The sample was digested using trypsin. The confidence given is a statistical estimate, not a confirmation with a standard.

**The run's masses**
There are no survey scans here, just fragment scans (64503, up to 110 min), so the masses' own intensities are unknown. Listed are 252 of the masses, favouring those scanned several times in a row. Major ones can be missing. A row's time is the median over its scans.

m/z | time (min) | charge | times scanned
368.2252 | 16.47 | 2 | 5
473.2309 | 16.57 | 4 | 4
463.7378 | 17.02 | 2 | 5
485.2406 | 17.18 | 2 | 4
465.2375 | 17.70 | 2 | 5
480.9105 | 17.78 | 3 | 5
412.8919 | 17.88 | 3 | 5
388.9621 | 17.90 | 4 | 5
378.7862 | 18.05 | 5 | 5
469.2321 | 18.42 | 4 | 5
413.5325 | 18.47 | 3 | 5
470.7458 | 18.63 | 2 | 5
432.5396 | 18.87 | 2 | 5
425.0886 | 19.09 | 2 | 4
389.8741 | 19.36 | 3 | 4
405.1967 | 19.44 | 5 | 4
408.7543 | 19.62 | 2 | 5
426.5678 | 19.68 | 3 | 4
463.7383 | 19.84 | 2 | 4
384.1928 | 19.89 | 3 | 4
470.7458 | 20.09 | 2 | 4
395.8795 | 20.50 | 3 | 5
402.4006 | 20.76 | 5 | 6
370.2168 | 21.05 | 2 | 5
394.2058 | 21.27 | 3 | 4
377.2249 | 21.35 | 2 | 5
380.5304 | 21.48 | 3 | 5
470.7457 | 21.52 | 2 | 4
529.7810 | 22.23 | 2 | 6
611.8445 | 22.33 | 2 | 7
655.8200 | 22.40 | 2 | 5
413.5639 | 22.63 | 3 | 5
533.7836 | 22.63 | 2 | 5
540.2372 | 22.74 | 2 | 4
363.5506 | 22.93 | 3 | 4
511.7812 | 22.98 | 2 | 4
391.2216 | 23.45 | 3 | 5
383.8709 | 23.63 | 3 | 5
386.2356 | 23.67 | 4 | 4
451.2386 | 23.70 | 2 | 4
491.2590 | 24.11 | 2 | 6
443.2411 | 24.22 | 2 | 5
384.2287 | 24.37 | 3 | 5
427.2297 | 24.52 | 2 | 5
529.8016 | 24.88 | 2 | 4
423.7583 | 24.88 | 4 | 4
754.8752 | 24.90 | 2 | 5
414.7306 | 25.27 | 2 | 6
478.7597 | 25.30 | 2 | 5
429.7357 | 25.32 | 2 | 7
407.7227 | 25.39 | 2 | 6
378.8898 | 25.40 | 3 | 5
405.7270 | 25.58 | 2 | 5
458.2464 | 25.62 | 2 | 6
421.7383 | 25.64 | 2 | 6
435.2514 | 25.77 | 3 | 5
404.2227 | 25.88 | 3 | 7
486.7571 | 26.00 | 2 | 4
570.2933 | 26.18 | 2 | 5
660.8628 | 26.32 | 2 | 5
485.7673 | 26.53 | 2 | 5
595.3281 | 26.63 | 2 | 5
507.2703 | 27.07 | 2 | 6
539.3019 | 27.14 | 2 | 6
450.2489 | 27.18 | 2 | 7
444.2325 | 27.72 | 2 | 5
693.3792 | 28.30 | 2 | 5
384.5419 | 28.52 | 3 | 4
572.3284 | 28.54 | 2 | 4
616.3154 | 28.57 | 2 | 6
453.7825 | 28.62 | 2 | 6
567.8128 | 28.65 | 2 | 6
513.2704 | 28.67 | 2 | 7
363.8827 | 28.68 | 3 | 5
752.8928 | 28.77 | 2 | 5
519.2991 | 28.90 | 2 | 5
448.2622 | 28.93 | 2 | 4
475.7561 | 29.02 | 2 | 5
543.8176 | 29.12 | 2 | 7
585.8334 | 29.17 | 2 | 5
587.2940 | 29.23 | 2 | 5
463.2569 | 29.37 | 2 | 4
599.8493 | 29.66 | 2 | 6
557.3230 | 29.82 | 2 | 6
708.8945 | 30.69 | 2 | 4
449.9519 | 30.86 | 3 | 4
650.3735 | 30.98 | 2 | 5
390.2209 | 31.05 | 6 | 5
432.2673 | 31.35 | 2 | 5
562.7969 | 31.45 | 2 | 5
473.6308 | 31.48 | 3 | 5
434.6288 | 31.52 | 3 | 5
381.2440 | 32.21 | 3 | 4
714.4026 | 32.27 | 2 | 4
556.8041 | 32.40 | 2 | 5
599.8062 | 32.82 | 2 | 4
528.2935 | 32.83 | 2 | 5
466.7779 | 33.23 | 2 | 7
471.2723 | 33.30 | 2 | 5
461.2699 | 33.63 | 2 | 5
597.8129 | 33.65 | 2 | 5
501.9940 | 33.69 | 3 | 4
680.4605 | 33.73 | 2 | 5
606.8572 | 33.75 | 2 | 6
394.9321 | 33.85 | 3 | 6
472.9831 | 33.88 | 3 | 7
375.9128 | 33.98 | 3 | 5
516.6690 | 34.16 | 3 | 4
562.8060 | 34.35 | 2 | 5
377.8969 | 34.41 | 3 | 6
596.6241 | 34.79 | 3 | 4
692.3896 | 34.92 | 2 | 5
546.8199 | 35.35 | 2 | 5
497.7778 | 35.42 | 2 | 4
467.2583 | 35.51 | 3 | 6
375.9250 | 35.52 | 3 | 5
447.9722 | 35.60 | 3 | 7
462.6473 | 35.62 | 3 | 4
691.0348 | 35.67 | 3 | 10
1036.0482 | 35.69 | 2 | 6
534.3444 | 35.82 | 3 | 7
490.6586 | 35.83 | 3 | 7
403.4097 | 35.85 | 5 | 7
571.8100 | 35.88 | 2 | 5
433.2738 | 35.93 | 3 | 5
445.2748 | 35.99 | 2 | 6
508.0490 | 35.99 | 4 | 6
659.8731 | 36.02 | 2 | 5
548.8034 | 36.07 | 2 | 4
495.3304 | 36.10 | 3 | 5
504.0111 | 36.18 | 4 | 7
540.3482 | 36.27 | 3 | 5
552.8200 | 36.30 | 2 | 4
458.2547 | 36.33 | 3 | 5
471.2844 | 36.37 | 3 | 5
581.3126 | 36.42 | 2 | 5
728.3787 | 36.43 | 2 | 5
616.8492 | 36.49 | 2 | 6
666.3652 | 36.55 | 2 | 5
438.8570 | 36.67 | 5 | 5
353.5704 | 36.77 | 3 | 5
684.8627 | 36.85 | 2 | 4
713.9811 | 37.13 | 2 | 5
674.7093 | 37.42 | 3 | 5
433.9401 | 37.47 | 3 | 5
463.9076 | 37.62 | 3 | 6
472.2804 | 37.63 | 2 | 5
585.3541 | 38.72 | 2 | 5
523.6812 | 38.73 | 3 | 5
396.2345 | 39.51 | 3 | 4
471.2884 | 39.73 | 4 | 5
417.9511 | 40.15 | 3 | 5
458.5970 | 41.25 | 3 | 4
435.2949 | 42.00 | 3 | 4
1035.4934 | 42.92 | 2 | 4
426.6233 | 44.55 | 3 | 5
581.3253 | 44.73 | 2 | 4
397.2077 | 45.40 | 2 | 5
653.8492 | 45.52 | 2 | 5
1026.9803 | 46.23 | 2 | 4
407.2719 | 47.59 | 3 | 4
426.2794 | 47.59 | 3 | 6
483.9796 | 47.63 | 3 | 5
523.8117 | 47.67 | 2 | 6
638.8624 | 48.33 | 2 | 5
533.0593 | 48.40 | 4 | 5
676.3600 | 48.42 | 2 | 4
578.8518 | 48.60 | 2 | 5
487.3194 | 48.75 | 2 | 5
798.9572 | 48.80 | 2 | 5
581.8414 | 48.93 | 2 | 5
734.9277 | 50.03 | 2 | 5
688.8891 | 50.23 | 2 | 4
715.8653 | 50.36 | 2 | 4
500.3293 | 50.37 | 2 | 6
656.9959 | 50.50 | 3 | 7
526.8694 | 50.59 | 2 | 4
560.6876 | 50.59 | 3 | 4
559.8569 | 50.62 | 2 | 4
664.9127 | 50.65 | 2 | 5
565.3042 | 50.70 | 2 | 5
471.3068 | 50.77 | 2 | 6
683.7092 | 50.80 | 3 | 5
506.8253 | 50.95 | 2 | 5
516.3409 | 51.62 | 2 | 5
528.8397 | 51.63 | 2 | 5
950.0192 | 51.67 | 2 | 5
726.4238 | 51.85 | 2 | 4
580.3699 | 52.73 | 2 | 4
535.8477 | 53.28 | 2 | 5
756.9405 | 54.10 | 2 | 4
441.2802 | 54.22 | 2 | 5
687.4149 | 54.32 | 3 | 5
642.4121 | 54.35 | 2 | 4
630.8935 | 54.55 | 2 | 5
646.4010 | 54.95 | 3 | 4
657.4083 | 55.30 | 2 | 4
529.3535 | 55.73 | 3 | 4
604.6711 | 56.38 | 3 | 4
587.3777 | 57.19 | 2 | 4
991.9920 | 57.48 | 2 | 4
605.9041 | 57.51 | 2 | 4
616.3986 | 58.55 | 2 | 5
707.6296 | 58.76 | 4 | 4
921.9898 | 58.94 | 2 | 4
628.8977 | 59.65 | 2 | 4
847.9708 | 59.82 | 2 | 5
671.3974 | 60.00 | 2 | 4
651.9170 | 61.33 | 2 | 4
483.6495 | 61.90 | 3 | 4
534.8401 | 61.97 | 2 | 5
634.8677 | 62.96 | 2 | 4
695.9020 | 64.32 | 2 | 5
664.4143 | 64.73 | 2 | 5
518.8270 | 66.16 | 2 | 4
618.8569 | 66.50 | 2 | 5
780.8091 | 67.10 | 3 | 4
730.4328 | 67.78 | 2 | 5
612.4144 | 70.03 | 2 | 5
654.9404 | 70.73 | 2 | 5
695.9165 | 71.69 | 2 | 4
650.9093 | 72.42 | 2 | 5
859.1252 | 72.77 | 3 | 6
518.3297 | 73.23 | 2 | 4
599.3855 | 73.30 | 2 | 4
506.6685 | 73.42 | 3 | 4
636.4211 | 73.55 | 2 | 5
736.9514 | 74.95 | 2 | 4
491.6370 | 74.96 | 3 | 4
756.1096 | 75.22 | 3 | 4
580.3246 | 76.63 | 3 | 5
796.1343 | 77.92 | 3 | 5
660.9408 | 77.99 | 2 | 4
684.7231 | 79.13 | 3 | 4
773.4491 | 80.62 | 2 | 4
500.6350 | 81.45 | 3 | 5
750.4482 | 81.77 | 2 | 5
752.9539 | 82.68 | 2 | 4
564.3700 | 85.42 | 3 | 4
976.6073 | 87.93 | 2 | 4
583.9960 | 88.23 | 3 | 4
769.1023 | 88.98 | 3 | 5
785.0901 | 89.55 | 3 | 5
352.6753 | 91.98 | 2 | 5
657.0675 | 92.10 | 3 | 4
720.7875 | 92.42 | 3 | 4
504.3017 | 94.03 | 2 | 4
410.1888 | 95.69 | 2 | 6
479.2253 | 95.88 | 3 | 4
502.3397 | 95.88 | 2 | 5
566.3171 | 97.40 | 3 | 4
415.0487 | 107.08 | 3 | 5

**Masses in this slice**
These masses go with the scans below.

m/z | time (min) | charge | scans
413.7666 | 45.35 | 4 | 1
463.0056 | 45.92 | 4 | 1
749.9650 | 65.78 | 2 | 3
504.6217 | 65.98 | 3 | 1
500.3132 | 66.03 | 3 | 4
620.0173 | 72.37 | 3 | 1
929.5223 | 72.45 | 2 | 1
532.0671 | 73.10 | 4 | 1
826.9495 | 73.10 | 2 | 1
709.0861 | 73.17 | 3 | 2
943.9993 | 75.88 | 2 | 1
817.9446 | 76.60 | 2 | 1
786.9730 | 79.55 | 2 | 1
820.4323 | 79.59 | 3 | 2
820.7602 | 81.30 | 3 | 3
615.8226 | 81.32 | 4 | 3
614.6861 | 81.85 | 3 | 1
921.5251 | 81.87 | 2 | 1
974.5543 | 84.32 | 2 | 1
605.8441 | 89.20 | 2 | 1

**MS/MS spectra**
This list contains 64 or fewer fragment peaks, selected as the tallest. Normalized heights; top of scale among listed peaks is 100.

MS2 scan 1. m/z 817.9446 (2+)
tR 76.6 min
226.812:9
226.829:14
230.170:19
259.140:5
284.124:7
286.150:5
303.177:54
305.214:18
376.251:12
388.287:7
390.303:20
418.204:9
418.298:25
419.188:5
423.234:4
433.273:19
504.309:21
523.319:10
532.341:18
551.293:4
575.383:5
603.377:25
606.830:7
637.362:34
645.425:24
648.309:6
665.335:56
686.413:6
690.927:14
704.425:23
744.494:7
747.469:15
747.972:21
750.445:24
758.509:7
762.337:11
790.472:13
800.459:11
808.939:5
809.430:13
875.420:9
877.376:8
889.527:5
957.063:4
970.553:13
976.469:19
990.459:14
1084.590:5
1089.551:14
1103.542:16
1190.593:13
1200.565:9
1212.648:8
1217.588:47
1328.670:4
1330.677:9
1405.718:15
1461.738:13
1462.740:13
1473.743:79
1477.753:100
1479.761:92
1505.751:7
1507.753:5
Fragment matches: 423.234 is y3, 551.293 is y4, 665.335 is y5, 877.376 is y7, 990.459 is y8, 1103.542 is y9, 1217.588 is y10, 418.298 is b1, 532.341 is b2, 645.425 is b3, 758.509 is b4, 970.553 is b6, 1084.590 is b7, 1212.648 is b8, 259.140 is y2-NH3, 648.309 is y5-NH3, 1200.565 is y10-NH3, 390.303 is a1, 808.939 is p-H2O^2, 809.430 is p-NH3^2, 305.214 is intact tag
Potential peptides:
1. [TMTpro]-INLLDD[Dehydrated]NQFTR: low, 45%
2. [TMTpro]-INLLD[Dehydrated]DNQFTR: low, 40%
Positional isomers that this scan does not fully resolve.

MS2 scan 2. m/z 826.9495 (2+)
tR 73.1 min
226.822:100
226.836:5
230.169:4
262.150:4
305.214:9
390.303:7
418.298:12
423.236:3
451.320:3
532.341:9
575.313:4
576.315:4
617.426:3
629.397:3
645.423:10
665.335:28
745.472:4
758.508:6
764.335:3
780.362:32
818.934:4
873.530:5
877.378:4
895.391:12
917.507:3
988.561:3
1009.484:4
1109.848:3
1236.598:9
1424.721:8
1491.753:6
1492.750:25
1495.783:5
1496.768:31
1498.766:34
Fragment matches: 423.236 is y3, 665.335 is y5, 780.362 is y6, 895.391 is y7, 418.298 is b1, 532.341 is b2, 645.423 is b3, 758.508 is b4, 873.530 is b5, 988.561 is b6, 877.378 is y7-H2O, 390.303 is a1, 617.426 is a3, 305.214 is intact tag
Potential peptides:
1. [TMTpro]-INLLDDNQFTR: high, 99%

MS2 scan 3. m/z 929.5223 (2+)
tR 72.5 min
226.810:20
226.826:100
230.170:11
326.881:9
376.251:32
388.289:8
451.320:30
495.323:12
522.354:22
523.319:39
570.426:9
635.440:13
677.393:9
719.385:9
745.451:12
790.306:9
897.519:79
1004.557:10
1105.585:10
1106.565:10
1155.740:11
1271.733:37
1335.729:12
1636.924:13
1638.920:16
Fragment matches: 451.320 is y1, 522.354 is y2, 635.440 is y3, 1335.729 is y10, 376.251 is b1, 523.319 is b2, 677.393 is b4, 1271.733 is y10-CH4SO, 495.323 is a2, 897.519 is p-CH4SO^2
Potential peptides:
1. [TMTpro]-AFPGLNGM[Oxidation]DLAK[TMTpro]: high, 99%

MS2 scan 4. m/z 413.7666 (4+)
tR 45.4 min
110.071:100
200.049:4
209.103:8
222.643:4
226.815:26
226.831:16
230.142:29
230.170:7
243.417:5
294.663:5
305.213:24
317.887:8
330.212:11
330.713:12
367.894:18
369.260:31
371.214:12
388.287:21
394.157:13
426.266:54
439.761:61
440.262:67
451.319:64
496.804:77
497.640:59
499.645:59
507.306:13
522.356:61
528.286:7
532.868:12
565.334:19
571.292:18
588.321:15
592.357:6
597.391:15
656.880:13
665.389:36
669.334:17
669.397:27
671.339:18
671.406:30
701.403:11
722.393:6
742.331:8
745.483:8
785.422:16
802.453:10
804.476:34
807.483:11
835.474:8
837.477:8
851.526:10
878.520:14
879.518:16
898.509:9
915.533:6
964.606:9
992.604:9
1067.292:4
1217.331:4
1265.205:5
Fragment matches: 230.142 is y4^2, 588.321 is y5, 294.663 is y5^2, 701.403 is y6, 802.453 is y7, 915.533 is y8, 369.260 is b1^2, 532.868 is b4^2, 597.391 is b5^2, 371.214 is y3-NH3, 571.292 is y5-NH3, 785.422 is y7-NH3, 898.509 is y8-NH3, 305.213 is intact tag
Potential peptides:
1. [TMTpro]-K[TMTpro]LTLEAGRR: fairly high, 90%

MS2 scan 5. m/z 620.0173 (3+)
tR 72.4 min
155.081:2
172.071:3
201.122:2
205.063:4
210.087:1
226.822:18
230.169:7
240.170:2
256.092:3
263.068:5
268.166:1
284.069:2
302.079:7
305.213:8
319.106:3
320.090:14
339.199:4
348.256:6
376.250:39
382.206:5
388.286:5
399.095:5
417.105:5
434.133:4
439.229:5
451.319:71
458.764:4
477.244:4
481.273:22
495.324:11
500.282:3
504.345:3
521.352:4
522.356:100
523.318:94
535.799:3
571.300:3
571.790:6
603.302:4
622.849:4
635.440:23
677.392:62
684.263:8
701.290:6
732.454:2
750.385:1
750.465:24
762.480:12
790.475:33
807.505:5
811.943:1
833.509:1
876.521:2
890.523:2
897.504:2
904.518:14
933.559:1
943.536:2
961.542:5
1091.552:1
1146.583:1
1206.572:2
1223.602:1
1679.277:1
The same neutral mass as scan 3, at another charge and at about the same time. The peaks in common include that scan's b1, b2, b4, y1, y2 and y3.
Fragment matches: 451.319 is y1, 522.356 is y2, 635.440 is y3, 750.465 is y4, 897.504 is y5, 376.250 is b1, 523.318 is b2, 677.392 is b4, 790.475 is b5, 904.518 is b6, 961.542 is b7, 1223.602 is b9, 504.345 is y2-H2O, 732.454 is y4-H2O, 890.523 is y6-CH4SO, 943.536 is b7-H2O, 1091.552 is b8-NH3, 1206.572 is b9-NH3, 348.256 is a1, 495.324 is a2, 762.480 is a5, 876.521 is a6, 155.081 is internal PG, 172.071 is internal NG, 205.063 is internal GM[Oxidation], 263.068 is internal M[Oxidation]D, 268.166 is internal PGL, 319.106 is internal NGM[Oxidation], 320.090 is internal GM[Oxidation]D, 382.206 is internal PGLN, 434.133 is internal NGM[Oxidation]D, 439.229 is internal PGLNG, 305.213 is intact tag
Potential peptides:
1. [TMTpro]-AFPGLNGM[Oxidation]DLAK[TMTpro]: high, 99%

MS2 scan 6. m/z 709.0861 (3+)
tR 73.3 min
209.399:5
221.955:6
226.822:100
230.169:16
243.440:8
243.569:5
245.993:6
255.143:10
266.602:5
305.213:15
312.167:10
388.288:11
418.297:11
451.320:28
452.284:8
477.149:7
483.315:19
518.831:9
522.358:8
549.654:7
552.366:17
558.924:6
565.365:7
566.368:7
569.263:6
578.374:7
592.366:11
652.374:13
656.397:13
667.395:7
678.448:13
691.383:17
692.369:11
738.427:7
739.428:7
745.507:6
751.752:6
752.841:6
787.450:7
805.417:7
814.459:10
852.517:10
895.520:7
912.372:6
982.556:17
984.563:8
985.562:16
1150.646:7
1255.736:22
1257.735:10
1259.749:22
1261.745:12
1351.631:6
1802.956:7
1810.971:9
Fragment matches: 451.320 is y1, 552.366 is y2, 667.395 is y3, 814.459 is y4, 418.297 is b1, 483.315 is b3^2, 518.831 is b4^2, 592.366 is b5^2, 656.397 is b6^2, 787.450 is b8^2, 305.213 is intact tag
Potential peptides:
1. [TMTpro]-LK[TMTpro]DAFQFDTK[TMTpro]: high, 99%

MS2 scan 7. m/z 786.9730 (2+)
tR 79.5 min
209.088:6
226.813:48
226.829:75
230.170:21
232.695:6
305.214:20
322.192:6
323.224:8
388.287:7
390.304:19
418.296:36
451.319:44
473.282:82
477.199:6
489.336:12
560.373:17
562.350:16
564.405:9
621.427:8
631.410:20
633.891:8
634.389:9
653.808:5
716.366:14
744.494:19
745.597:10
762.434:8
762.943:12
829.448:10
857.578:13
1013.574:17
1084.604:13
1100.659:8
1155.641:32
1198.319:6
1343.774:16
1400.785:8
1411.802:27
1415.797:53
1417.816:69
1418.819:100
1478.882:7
Fragment matches: 473.282 is y4, 716.366 is y7, 829.448 is y8, 1013.574 is y10, 1084.604 is y11, 1155.641 is y12, 418.296 is b1, 489.336 is b2, 560.373 is b3, 631.410 is b4, 744.494 is b5, 857.578 is b6, 1100.659 is b9, 390.304 is a1, 305.214 is intact tag
Potential peptides:
1. [TMTpro]-LAAALIGADGQIR: high, 99%

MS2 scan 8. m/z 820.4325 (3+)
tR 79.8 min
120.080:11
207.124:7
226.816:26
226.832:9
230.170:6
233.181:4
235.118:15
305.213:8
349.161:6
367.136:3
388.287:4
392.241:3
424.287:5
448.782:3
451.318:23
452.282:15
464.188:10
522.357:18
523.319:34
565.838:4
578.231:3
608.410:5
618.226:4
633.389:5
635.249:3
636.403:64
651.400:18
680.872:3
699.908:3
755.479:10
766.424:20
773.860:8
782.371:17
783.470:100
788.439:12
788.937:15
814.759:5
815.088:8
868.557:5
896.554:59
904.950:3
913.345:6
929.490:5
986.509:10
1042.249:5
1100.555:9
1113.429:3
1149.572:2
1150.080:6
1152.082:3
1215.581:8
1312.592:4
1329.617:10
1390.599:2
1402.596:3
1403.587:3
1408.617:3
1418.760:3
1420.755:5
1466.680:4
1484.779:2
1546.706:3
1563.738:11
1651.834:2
Fragment matches: 451.318 is y1, 522.357 is y2, 651.400 is y3, 766.424 is y4, 929.490 is y5, 986.509 is y6, 1100.555 is y7, 1215.581 is y8, 1329.617 is y9, 1466.680 is y10, 1563.738 is y11, 782.371 is y11^2, 452.282 is b1, 523.319 is b2, 636.403 is b3, 783.470 is b4, 896.554 is b5, 565.838 is b7^2, 904.950 is b13^2, 633.389 is y3-H2O, 1312.592 is y9-NH3, 1546.706 is y11-NH3, 773.860 is y11-NH3^2, 424.287 is a1, 608.410 is a3, 755.479 is a4, 868.557 is a5, 814.759 is p-NH3^3, 207.124 is internal PH-CO, 235.118 is internal PH, 349.161 is internal PHN, 367.136 is internal HND, 464.188 is internal PHND, 578.231 is internal PHNDN, 635.249 is internal PHNDNG, 120.080 is imm. F, 305.213 is intact tag, 815.088 is p-NH3^3 isotope
Potential peptides:
1. [TMTpro]-FAIFIPHNDNGYDEAK[TMTpro]: high, 99%

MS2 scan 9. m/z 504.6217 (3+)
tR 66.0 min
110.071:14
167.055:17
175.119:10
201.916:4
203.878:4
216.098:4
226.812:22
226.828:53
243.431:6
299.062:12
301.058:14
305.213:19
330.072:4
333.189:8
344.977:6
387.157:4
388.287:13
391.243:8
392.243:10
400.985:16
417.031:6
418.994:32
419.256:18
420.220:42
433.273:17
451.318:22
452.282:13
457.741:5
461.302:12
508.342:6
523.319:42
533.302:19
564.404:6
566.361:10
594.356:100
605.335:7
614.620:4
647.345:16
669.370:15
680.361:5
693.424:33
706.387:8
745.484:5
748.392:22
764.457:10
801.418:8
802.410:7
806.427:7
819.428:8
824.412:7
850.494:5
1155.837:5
Fragment matches: 175.119 is y1, 333.189 is y3, 420.220 is y4, 533.302 is y5, 647.345 is y6, 748.392 is y7, 819.428 is y8, 452.282 is b1, 523.319 is b2, 594.356 is b3, 693.424 is b4, 764.457 is b5, 801.418 is y8-H2O, 802.410 is y8-NH3, 566.361 is a3, 216.098 is internal TN, 305.213 is intact tag
Potential peptides:
1. [TMTpro]-FAAVATNLSTGR: high, 99%

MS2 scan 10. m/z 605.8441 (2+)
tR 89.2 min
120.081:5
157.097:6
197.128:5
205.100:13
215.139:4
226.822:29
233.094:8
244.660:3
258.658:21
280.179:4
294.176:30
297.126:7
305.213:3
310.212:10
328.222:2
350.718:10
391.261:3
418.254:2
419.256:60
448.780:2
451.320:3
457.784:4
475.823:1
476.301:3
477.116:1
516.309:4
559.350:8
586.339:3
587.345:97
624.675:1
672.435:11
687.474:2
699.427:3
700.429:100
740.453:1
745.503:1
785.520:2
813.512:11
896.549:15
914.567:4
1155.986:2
Fragment matches: 297.126 is y2, 419.256 is b1, 516.309 is b2, 587.345 is b3, 700.429 is b4, 813.512 is b5, 914.567 is b6, 896.549 is b6-H2O, 391.261 is a1, 559.350 is a3, 672.435 is a4, 785.520 is a5, 197.128 is internal IT-H2O, 205.100 is internal TM-CO, 215.139 is internal IT, 233.094 is internal TM, 310.212 is internal LIT-H2O, 328.222 is internal LIT, 120.081 is imm. F, 305.213 is intact tag
Potential peptides:
1. [TMTpro]-NPALITMF: high, 99%

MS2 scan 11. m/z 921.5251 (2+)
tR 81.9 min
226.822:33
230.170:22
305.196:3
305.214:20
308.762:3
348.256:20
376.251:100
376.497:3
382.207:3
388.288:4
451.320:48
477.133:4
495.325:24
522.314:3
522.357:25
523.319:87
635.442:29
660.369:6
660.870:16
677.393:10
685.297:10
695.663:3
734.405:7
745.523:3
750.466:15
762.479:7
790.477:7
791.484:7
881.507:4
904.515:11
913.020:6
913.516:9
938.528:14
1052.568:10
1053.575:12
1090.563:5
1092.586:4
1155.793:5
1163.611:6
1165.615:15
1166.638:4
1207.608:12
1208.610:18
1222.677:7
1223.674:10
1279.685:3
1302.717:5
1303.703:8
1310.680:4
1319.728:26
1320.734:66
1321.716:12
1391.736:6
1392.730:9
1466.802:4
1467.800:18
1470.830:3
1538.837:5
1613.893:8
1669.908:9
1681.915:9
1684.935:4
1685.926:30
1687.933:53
Relative to scan 3, this peptide measures about 15.99 Da lighter. Shared peaks include that scan's b1, b2, b4, y1, y2 and y3. Moved by the same mass: that scan's y10 to 1319.728.
Fragment matches: 451.320 is y1, 522.357 is y2, 635.442 is y3, 750.466 is y4, 881.507 is y5, 938.528 is y6, 1052.568 is y7, 1222.677 is y9, 1319.728 is y10, 660.369 is y10^2, 1466.802 is y11, 376.251 is b1, 523.319 is b2, 677.393 is b4, 790.477 is b5, 904.515 is b6, 1092.586 is b8, 1207.608 is b9, 1391.736 is b11, 348.256 is a1, 495.325 is a2, 762.479 is a5, 913.020 is p-NH3^2, 382.207 is internal PGLN, 305.214 is intact tag, 913.516 is p-NH3^2 isotope, 1053.575 is y7 isotope, 1392.730 is b11 isotope
Potential peptides:
1. [TMTpro]-AFPGLNGMDLAK[TMTpro]: high, 99%

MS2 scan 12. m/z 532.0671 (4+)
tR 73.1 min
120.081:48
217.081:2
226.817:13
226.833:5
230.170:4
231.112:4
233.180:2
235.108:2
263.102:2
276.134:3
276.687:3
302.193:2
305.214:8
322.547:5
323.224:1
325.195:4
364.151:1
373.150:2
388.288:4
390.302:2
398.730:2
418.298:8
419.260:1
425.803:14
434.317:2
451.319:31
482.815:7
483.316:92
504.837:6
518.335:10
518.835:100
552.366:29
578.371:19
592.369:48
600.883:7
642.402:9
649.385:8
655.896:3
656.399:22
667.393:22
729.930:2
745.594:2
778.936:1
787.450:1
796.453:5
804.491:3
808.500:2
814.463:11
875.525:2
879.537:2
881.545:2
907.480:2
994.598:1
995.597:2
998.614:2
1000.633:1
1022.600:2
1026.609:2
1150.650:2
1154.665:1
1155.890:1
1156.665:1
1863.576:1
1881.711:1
Same neutral mass as scan 6, at another charge and at about the same time. Shared peaks include that scan's b4^2, b5^2, b6^2, b8^2, y1, y2, y3 and y4.
Fragment matches: 451.319 is y1, 552.366 is y2, 276.687 is y2^2, 667.393 is y3, 814.463 is y4, 418.298 is b1, 425.803 is b2^2, 483.316 is b3^2, 518.835 is b4^2, 592.369 is b5^2, 656.399 is b6^2, 729.930 is b7^2, 787.450 is b8^2, 649.385 is y3-H2O, 325.195 is y3-H2O^2, 796.453 is y4-H2O, 398.730 is y4-H2O^2, 778.936 is b8-NH3^2, 390.302 is a1, 217.081 is internal DT, 235.108 is internal FD-CO, 263.102 is internal FD, 276.134 is internal FQ, 364.151 is internal FDT, 120.081 is imm. F, 305.214 is intact tag
Potential peptides:
1. [TMTpro]-LK[TMTpro]DAFQFDTK[TMTpro]: high, 99%

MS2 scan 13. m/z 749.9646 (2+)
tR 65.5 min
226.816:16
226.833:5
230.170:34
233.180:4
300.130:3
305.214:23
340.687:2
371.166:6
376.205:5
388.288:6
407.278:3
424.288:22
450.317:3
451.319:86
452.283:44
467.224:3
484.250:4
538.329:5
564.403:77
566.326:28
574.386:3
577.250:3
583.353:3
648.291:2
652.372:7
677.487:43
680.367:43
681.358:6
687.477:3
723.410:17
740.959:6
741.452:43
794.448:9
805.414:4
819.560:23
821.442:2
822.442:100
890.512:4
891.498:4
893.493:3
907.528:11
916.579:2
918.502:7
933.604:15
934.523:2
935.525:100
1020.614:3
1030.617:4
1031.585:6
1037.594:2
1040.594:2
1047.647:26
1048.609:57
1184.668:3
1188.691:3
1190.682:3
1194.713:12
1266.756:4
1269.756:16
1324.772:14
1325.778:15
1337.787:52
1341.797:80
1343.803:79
Fragment matches: 451.319 is y1, 564.403 is y2, 677.487 is y3, 819.560 is y5, 933.604 is y6, 1047.647 is y7, 452.283 is b1, 566.326 is b2, 680.367 is b3, 822.442 is b5, 935.525 is b6, 1048.609 is b7, 916.579 is y6-NH3, 805.414 is b5-NH3, 918.502 is b6-NH3, 1031.585 is b7-NH3, 424.288 is a1, 538.329 is a2, 652.372 is a3, 794.448 is a5, 907.528 is a6, 1020.614 is a7, 740.959 is p-H2O^2, 741.452 is p-NH3^2, 300.130 is internal NNA, 371.166 is internal NNAA, 305.214 is intact tag
Potential peptides:
1. [TMTpro]-FNNAAIIK[TMTpro]: high, 99%

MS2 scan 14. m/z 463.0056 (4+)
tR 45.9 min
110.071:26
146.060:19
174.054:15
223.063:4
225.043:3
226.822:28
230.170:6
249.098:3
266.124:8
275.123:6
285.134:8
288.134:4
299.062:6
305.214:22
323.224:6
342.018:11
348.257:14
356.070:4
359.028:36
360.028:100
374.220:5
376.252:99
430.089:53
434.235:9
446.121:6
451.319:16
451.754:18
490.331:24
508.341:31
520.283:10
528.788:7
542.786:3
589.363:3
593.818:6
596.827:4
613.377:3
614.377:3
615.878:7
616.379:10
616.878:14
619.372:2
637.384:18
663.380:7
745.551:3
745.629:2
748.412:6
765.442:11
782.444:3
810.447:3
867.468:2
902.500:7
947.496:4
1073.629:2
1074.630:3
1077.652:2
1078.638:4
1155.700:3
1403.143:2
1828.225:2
Fragment matches: 451.319 is y1, 508.341 is y2, 637.384 is y3, 765.442 is y4, 902.500 is y5, 451.754 is y5^2, 520.283 is y6^2, 593.818 is y7^2, 376.252 is b1, 663.380 is b3, 810.447 is b4, 542.786 is b6^2, 490.331 is y2-H2O, 619.372 is y3-H2O, 748.412 is y4-NH3, 374.220 is y4-H2O^2, 348.257 is a1, 110.071 is imm. H, 305.214 is intact tag
Potential peptides:
1. [TMTpro]-APW[Trp->Kynurenin]FHHQEGK[TMTpro]: fairly high, 90%

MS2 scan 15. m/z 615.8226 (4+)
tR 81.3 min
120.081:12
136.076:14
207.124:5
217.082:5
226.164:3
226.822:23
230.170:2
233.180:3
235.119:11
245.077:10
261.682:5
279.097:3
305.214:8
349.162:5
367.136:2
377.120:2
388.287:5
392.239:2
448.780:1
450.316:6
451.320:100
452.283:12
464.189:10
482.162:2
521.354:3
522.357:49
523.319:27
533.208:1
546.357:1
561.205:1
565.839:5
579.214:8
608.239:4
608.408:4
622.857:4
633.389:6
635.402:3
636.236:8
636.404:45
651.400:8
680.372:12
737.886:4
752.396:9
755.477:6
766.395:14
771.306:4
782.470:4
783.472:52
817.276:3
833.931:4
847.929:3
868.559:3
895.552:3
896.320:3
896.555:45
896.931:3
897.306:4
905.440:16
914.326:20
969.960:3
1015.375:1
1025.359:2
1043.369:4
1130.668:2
Compared with scan 8, the neutral mass is about 0.99 Da heavier. The peaks in common include scan 8's b2, b3, b4, b5, b7^2, y1, y2 and y3. Moved by the same mass, divided by the ion's charge: scan 8's b13^2 to 905.440.
Fragment matches: 451.320 is y1, 226.164 is y1^2, 522.357 is y2, 261.682 is y2^2, 651.400 is y3, 452.283 is b1, 523.319 is b2, 636.404 is b3, 783.472 is b4, 896.555 is b5, 1130.668 is b7, 565.839 is b7^2, 622.857 is b8^2, 680.372 is b9^2, 737.886 is b10^2, 766.395 is b11^2, 847.929 is b12^2, 905.440 is b13^2, 969.960 is b14^2, 633.389 is y3-H2O, 896.931 is b13-NH3^2, 608.408 is a3, 755.477 is a4, 868.559 is a5, 207.124 is internal PH-CO, 217.082 is internal DE-CO, 235.119 is internal PH, 245.077 is internal DE, 279.097 is internal YD, 349.162 is internal PHN, 367.136 is internal HND, 464.189 is internal PHND, 482.162 is internal HNDN[Deamidated], 579.214 is internal PHNDN[Deamidated], 636.236 is internal PHNDN[Deamidated]G, 120.081 is imm. F, 136.076 is imm. Y, 305.214 is intact tag
Potential peptides:
1. [TMTpro]-FAIFIPHNDN[Deamidated]GYDEAK[TMTpro]: high, 98%

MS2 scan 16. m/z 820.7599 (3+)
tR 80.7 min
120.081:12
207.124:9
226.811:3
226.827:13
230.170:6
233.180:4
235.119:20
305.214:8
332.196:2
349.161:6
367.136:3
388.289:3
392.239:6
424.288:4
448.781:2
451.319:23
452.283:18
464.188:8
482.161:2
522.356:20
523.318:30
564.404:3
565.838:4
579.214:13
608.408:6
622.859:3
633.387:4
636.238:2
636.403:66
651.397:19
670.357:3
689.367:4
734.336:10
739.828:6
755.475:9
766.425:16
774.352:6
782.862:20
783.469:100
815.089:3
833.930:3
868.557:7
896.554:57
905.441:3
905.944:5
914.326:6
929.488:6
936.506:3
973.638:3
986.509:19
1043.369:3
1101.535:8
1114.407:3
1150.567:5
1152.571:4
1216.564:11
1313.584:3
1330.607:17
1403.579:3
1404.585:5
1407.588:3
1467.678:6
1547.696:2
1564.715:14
The same neutral mass as scan 15, at another charge. The peaks in common include that scan's b4, b5, b7^2, b8^2, b13^2, y1, y2 and y3.
Fragment matches: 451.319 is y1, 522.356 is y2, 651.397 is y3, 766.425 is y4, 929.488 is y5, 986.509 is y6, 1101.535 is y7, 1216.564 is y8, 1330.607 is y9, 734.336 is y10^2, 1564.715 is y11, 782.862 is y11^2, 452.283 is b1, 523.318 is b2, 636.403 is b3, 783.469 is b4, 896.554 is b5, 565.838 is b7^2, 622.859 is b8^2, 905.441 is b13^2, 633.387 is y3-H2O, 1313.584 is y9-NH3, 1547.696 is y11-NH3, 774.352 is y11-NH3^2, 424.288 is a1, 608.408 is a3, 755.475 is a4, 868.557 is a5, 815.089 is p-NH3^3, 207.124 is internal PH-CO, 235.119 is internal PH, 332.196 is internal AIF, 349.161 is internal PHN, 367.136 is internal HND, 464.188 is internal PHND, 482.161 is internal HNDN[Deamidated], 579.214 is internal PHNDN[Deamidated], 636.238 is internal PHNDN[Deamidated]G, 120.081 is imm. F, 305.214 is intact tag, 905.944 is b13^2 isotope
Potential peptides:
1. [TMTpro]-FAIFIPHNDN[Deamidated]GYDEAK[TMTpro]: high, 99%

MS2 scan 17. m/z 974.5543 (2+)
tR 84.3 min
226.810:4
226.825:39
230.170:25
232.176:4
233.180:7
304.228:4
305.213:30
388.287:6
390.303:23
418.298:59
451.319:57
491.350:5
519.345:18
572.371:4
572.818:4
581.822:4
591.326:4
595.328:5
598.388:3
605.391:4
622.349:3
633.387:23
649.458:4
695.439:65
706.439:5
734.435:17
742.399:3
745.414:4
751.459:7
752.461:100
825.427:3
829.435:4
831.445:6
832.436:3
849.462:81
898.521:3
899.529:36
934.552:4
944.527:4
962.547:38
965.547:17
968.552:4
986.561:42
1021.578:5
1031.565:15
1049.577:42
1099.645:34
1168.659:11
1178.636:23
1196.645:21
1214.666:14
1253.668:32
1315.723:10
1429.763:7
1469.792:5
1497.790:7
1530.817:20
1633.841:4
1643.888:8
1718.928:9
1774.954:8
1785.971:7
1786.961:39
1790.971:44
Fragment matches: 451.319 is y1, 598.388 is y2, 695.439 is y3, 752.461 is y4, 899.529 is y5, 986.561 is y6, 1099.645 is y7, 1214.666 is y8, 1315.723 is y9, 1429.763 is y10, 1530.817 is y11, 418.298 is b1, 519.345 is b2, 633.387 is b3, 734.435 is b4, 849.462 is b5, 962.547 is b6, 1049.577 is b7, 1196.645 is b8, 1253.668 is b9, 1497.790 is b11, 968.552 is y6-H2O, 831.445 is b5-H2O, 832.436 is b5-NH3, 944.527 is b6-H2O, 1031.565 is b7-H2O, 1178.636 is b8-H2O, 390.303 is a1, 491.350 is a2, 605.391 is a3, 706.439 is a4, 934.552 is a6, 1021.578 is a7, 1168.659 is a8, 1469.792 is a11, 965.547 is p-H2O^2, 305.213 is intact tag
Potential peptides:
1. [TMTpro]-LTNTDLSFGPFK[TMTpro]: high, 99%

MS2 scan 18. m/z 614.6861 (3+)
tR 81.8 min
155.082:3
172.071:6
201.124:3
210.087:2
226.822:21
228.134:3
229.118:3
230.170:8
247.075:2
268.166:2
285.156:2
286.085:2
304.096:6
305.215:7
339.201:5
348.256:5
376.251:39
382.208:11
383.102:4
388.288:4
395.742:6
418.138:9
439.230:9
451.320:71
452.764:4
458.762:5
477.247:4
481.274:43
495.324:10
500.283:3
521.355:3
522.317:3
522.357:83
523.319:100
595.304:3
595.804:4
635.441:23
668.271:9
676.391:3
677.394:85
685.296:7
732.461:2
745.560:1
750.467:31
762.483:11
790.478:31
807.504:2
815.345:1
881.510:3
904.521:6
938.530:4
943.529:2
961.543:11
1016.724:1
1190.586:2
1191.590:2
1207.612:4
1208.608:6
The same neutral mass as scan 11, in a different charge state and at about the same time. Shared peaks include scan 11's b6, b9, y1, y2, y3, y4, y5 and y6.
Fragment matches: 451.320 is y1, 522.357 is y2, 635.441 is y3, 750.467 is y4, 881.510 is y5, 938.530 is y6, 376.251 is b1, 523.319 is b2, 677.394 is b4, 790.478 is b5, 904.521 is b6, 961.543 is b7, 1207.612 is b9, 732.461 is y4-H2O, 943.529 is b7-H2O, 1190.586 is b9-NH3, 348.256 is a1, 495.324 is a2, 762.483 is a5, 155.082 is internal PG, 172.071 is internal NG, 201.124 is internal DL-CO, 228.134 is internal LN, 229.118 is internal DL, 247.075 is internal MD, 268.166 is internal PGL, 285.156 is internal GLN, 304.096 is internal GMD, 382.208 is internal PGLN, 418.138 is internal NGMD, 439.230 is internal PGLNG, 305.215 is intact tag, 1191.590 is b9-NH3 isotope
Potential peptides:
1. [TMTpro]-AFPGLNGMDLAK[TMTpro]: high, 99%

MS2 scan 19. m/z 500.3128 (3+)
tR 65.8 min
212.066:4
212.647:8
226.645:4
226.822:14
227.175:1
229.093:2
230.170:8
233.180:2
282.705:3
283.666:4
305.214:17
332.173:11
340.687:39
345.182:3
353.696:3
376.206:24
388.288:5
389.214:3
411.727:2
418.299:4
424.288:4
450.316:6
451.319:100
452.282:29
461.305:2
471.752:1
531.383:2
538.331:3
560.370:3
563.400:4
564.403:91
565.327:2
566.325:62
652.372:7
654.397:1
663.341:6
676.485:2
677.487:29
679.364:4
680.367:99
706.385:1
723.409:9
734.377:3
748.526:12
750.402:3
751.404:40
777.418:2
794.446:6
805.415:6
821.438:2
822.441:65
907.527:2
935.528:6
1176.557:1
The same neutral mass as scan 13, at another charge and at about the same time. Recurring here: that scan's b1, b2, b3, b5, b6, y1, y2 and y3.
Fragment matches: 451.319 is y1, 564.403 is y2, 282.705 is y2^2, 677.487 is y3, 748.526 is y4, 452.282 is b1, 566.325 is b2, 680.367 is b3, 751.404 is b4, 822.441 is b5, 935.528 is b6, 663.341 is b3-NH3, 734.377 is b4-NH3, 805.415 is b5-NH3, 424.288 is a1, 538.331 is a2, 652.372 is a3, 723.409 is a4, 794.446 is a5, 907.527 is a6, 227.175 is internal II, 229.093 is internal NN, 305.214 is intact tag
Potential peptides:
1. [TMTpro]-FNNAAIIK[TMTpro]: high, 99%

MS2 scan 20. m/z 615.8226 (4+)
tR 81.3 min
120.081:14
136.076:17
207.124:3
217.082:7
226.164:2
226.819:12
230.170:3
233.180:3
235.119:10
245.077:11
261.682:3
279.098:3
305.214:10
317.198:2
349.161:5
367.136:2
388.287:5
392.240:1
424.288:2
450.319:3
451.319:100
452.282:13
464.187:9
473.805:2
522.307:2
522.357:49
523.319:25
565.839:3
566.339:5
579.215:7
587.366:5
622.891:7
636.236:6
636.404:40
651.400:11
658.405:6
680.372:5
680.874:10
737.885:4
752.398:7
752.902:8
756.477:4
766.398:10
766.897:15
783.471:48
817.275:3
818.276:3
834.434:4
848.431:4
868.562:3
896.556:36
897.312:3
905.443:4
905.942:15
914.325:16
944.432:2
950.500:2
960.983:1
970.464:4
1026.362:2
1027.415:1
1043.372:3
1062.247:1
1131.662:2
The same precursor as scan 15 and at about the same time. Recurring here: that scan's b10^2, b11^2, b13^2, y1, y1^2, y2, y2^2 and y3.
Fragment matches: 451.319 is y1, 226.164 is y1^2, 522.357 is y2, 261.682 is y2^2, 651.400 is y3, 452.282 is b1, 523.319 is b2, 636.404 is b3, 783.471 is b4, 896.556 is b5, 565.839 is b7^2, 680.372 is b9^2, 737.885 is b10^2, 766.398 is b11^2, 905.443 is b13^2, 317.198 is y3-H2O^2, 424.288 is a1, 868.562 is a5, 207.124 is internal PH-CO, 217.082 is internal DE-CO, 235.119 is internal PH, 245.077 is internal DE, 279.098 is internal YD, 349.161 is internal PHN, 367.136 is internal HND, 464.187 is internal PHND, 579.215 is internal PHNDN[Deamidated], 636.236 is internal PHNDN[Deamidated]G, 120.081 is imm. F, 136.076 is imm. Y, 305.214 is intact tag, 766.897 is b11^2 isotope
Potential peptides:
1. [TMTpro]-FAIFIPHNDN[Deamidated]GYDEAK[TMTpro]: fairly high, 95%
2. [TMTpro]-FAIFIPHN[Deamidated]DNGYDEAK[TMTpro]: very low, 5%
Positional isomers that this scan does not fully resolve.

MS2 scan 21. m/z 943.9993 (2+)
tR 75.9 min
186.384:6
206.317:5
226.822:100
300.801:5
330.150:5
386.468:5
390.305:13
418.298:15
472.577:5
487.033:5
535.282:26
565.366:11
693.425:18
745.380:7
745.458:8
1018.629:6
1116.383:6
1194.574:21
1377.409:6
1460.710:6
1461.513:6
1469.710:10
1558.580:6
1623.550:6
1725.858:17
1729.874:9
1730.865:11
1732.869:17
Fragment matches: 535.282 is y5, 1194.574 is y11, 1469.710 is y13, 418.298 is b1, 565.366 is b2, 693.425 is b3, 390.305 is a1
Potential peptides:
1. [TMTpro]-LFQPFTQADATSTR: fairly high, 90%

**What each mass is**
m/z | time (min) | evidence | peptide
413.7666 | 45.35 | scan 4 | [TMTpro]-K[TMTpro]LTLEAGRR
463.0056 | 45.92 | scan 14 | [TMTpro]-APW[Trp->Kynurenin]FHHQEGK[TMTpro]
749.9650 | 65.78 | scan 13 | [TMTpro]-FNNAAIIK[TMTpro]
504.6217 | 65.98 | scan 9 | [TMTpro]-FAAVATNLSTGR
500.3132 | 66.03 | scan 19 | [TMTpro]-FNNAAIIK[TMTpro]
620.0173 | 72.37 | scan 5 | [TMTpro]-AFPGLNGM[Oxidation]DLAK[TMTpro]
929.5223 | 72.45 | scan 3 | [TMTpro]-AFPGLNGM[Oxidation]DLAK[TMTpro]
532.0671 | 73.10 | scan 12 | [TMTpro]-LK[TMTpro]DAFQFDTK[TMTpro]
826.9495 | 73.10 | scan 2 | [TMTpro]-INLLDDNQFTR
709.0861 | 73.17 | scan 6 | [TMTpro]-LK[TMTpro]DAFQFDTK[TMTpro]
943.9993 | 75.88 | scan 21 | [TMTpro]-LFQPFTQADATSTR
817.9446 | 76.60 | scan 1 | [TMTpro]-INLLDD[Dehydrated]NQFTR (site uncertain)
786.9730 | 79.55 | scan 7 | [TMTpro]-LAAALIGADGQIR
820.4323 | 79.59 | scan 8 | [TMTpro]-FAIFIPHNDNGYDEAK[TMTpro]
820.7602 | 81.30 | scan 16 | [TMTpro]-FAIFIPHNDN[Deamidated]GYDEAK[TMTpro]
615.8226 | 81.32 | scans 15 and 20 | [TMTpro]-FAIFIPHNDN[Deamidated]GYDEAK[TMTpro]
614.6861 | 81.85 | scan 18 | [TMTpro]-AFPGLNGMDLAK[TMTpro]
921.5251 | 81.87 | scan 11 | [TMTpro]-AFPGLNGMDLAK[TMTpro]
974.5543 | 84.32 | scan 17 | [TMTpro]-LTNTDLSFGPFK[TMTpro]
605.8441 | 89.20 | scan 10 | [TMTpro]-NPALITMF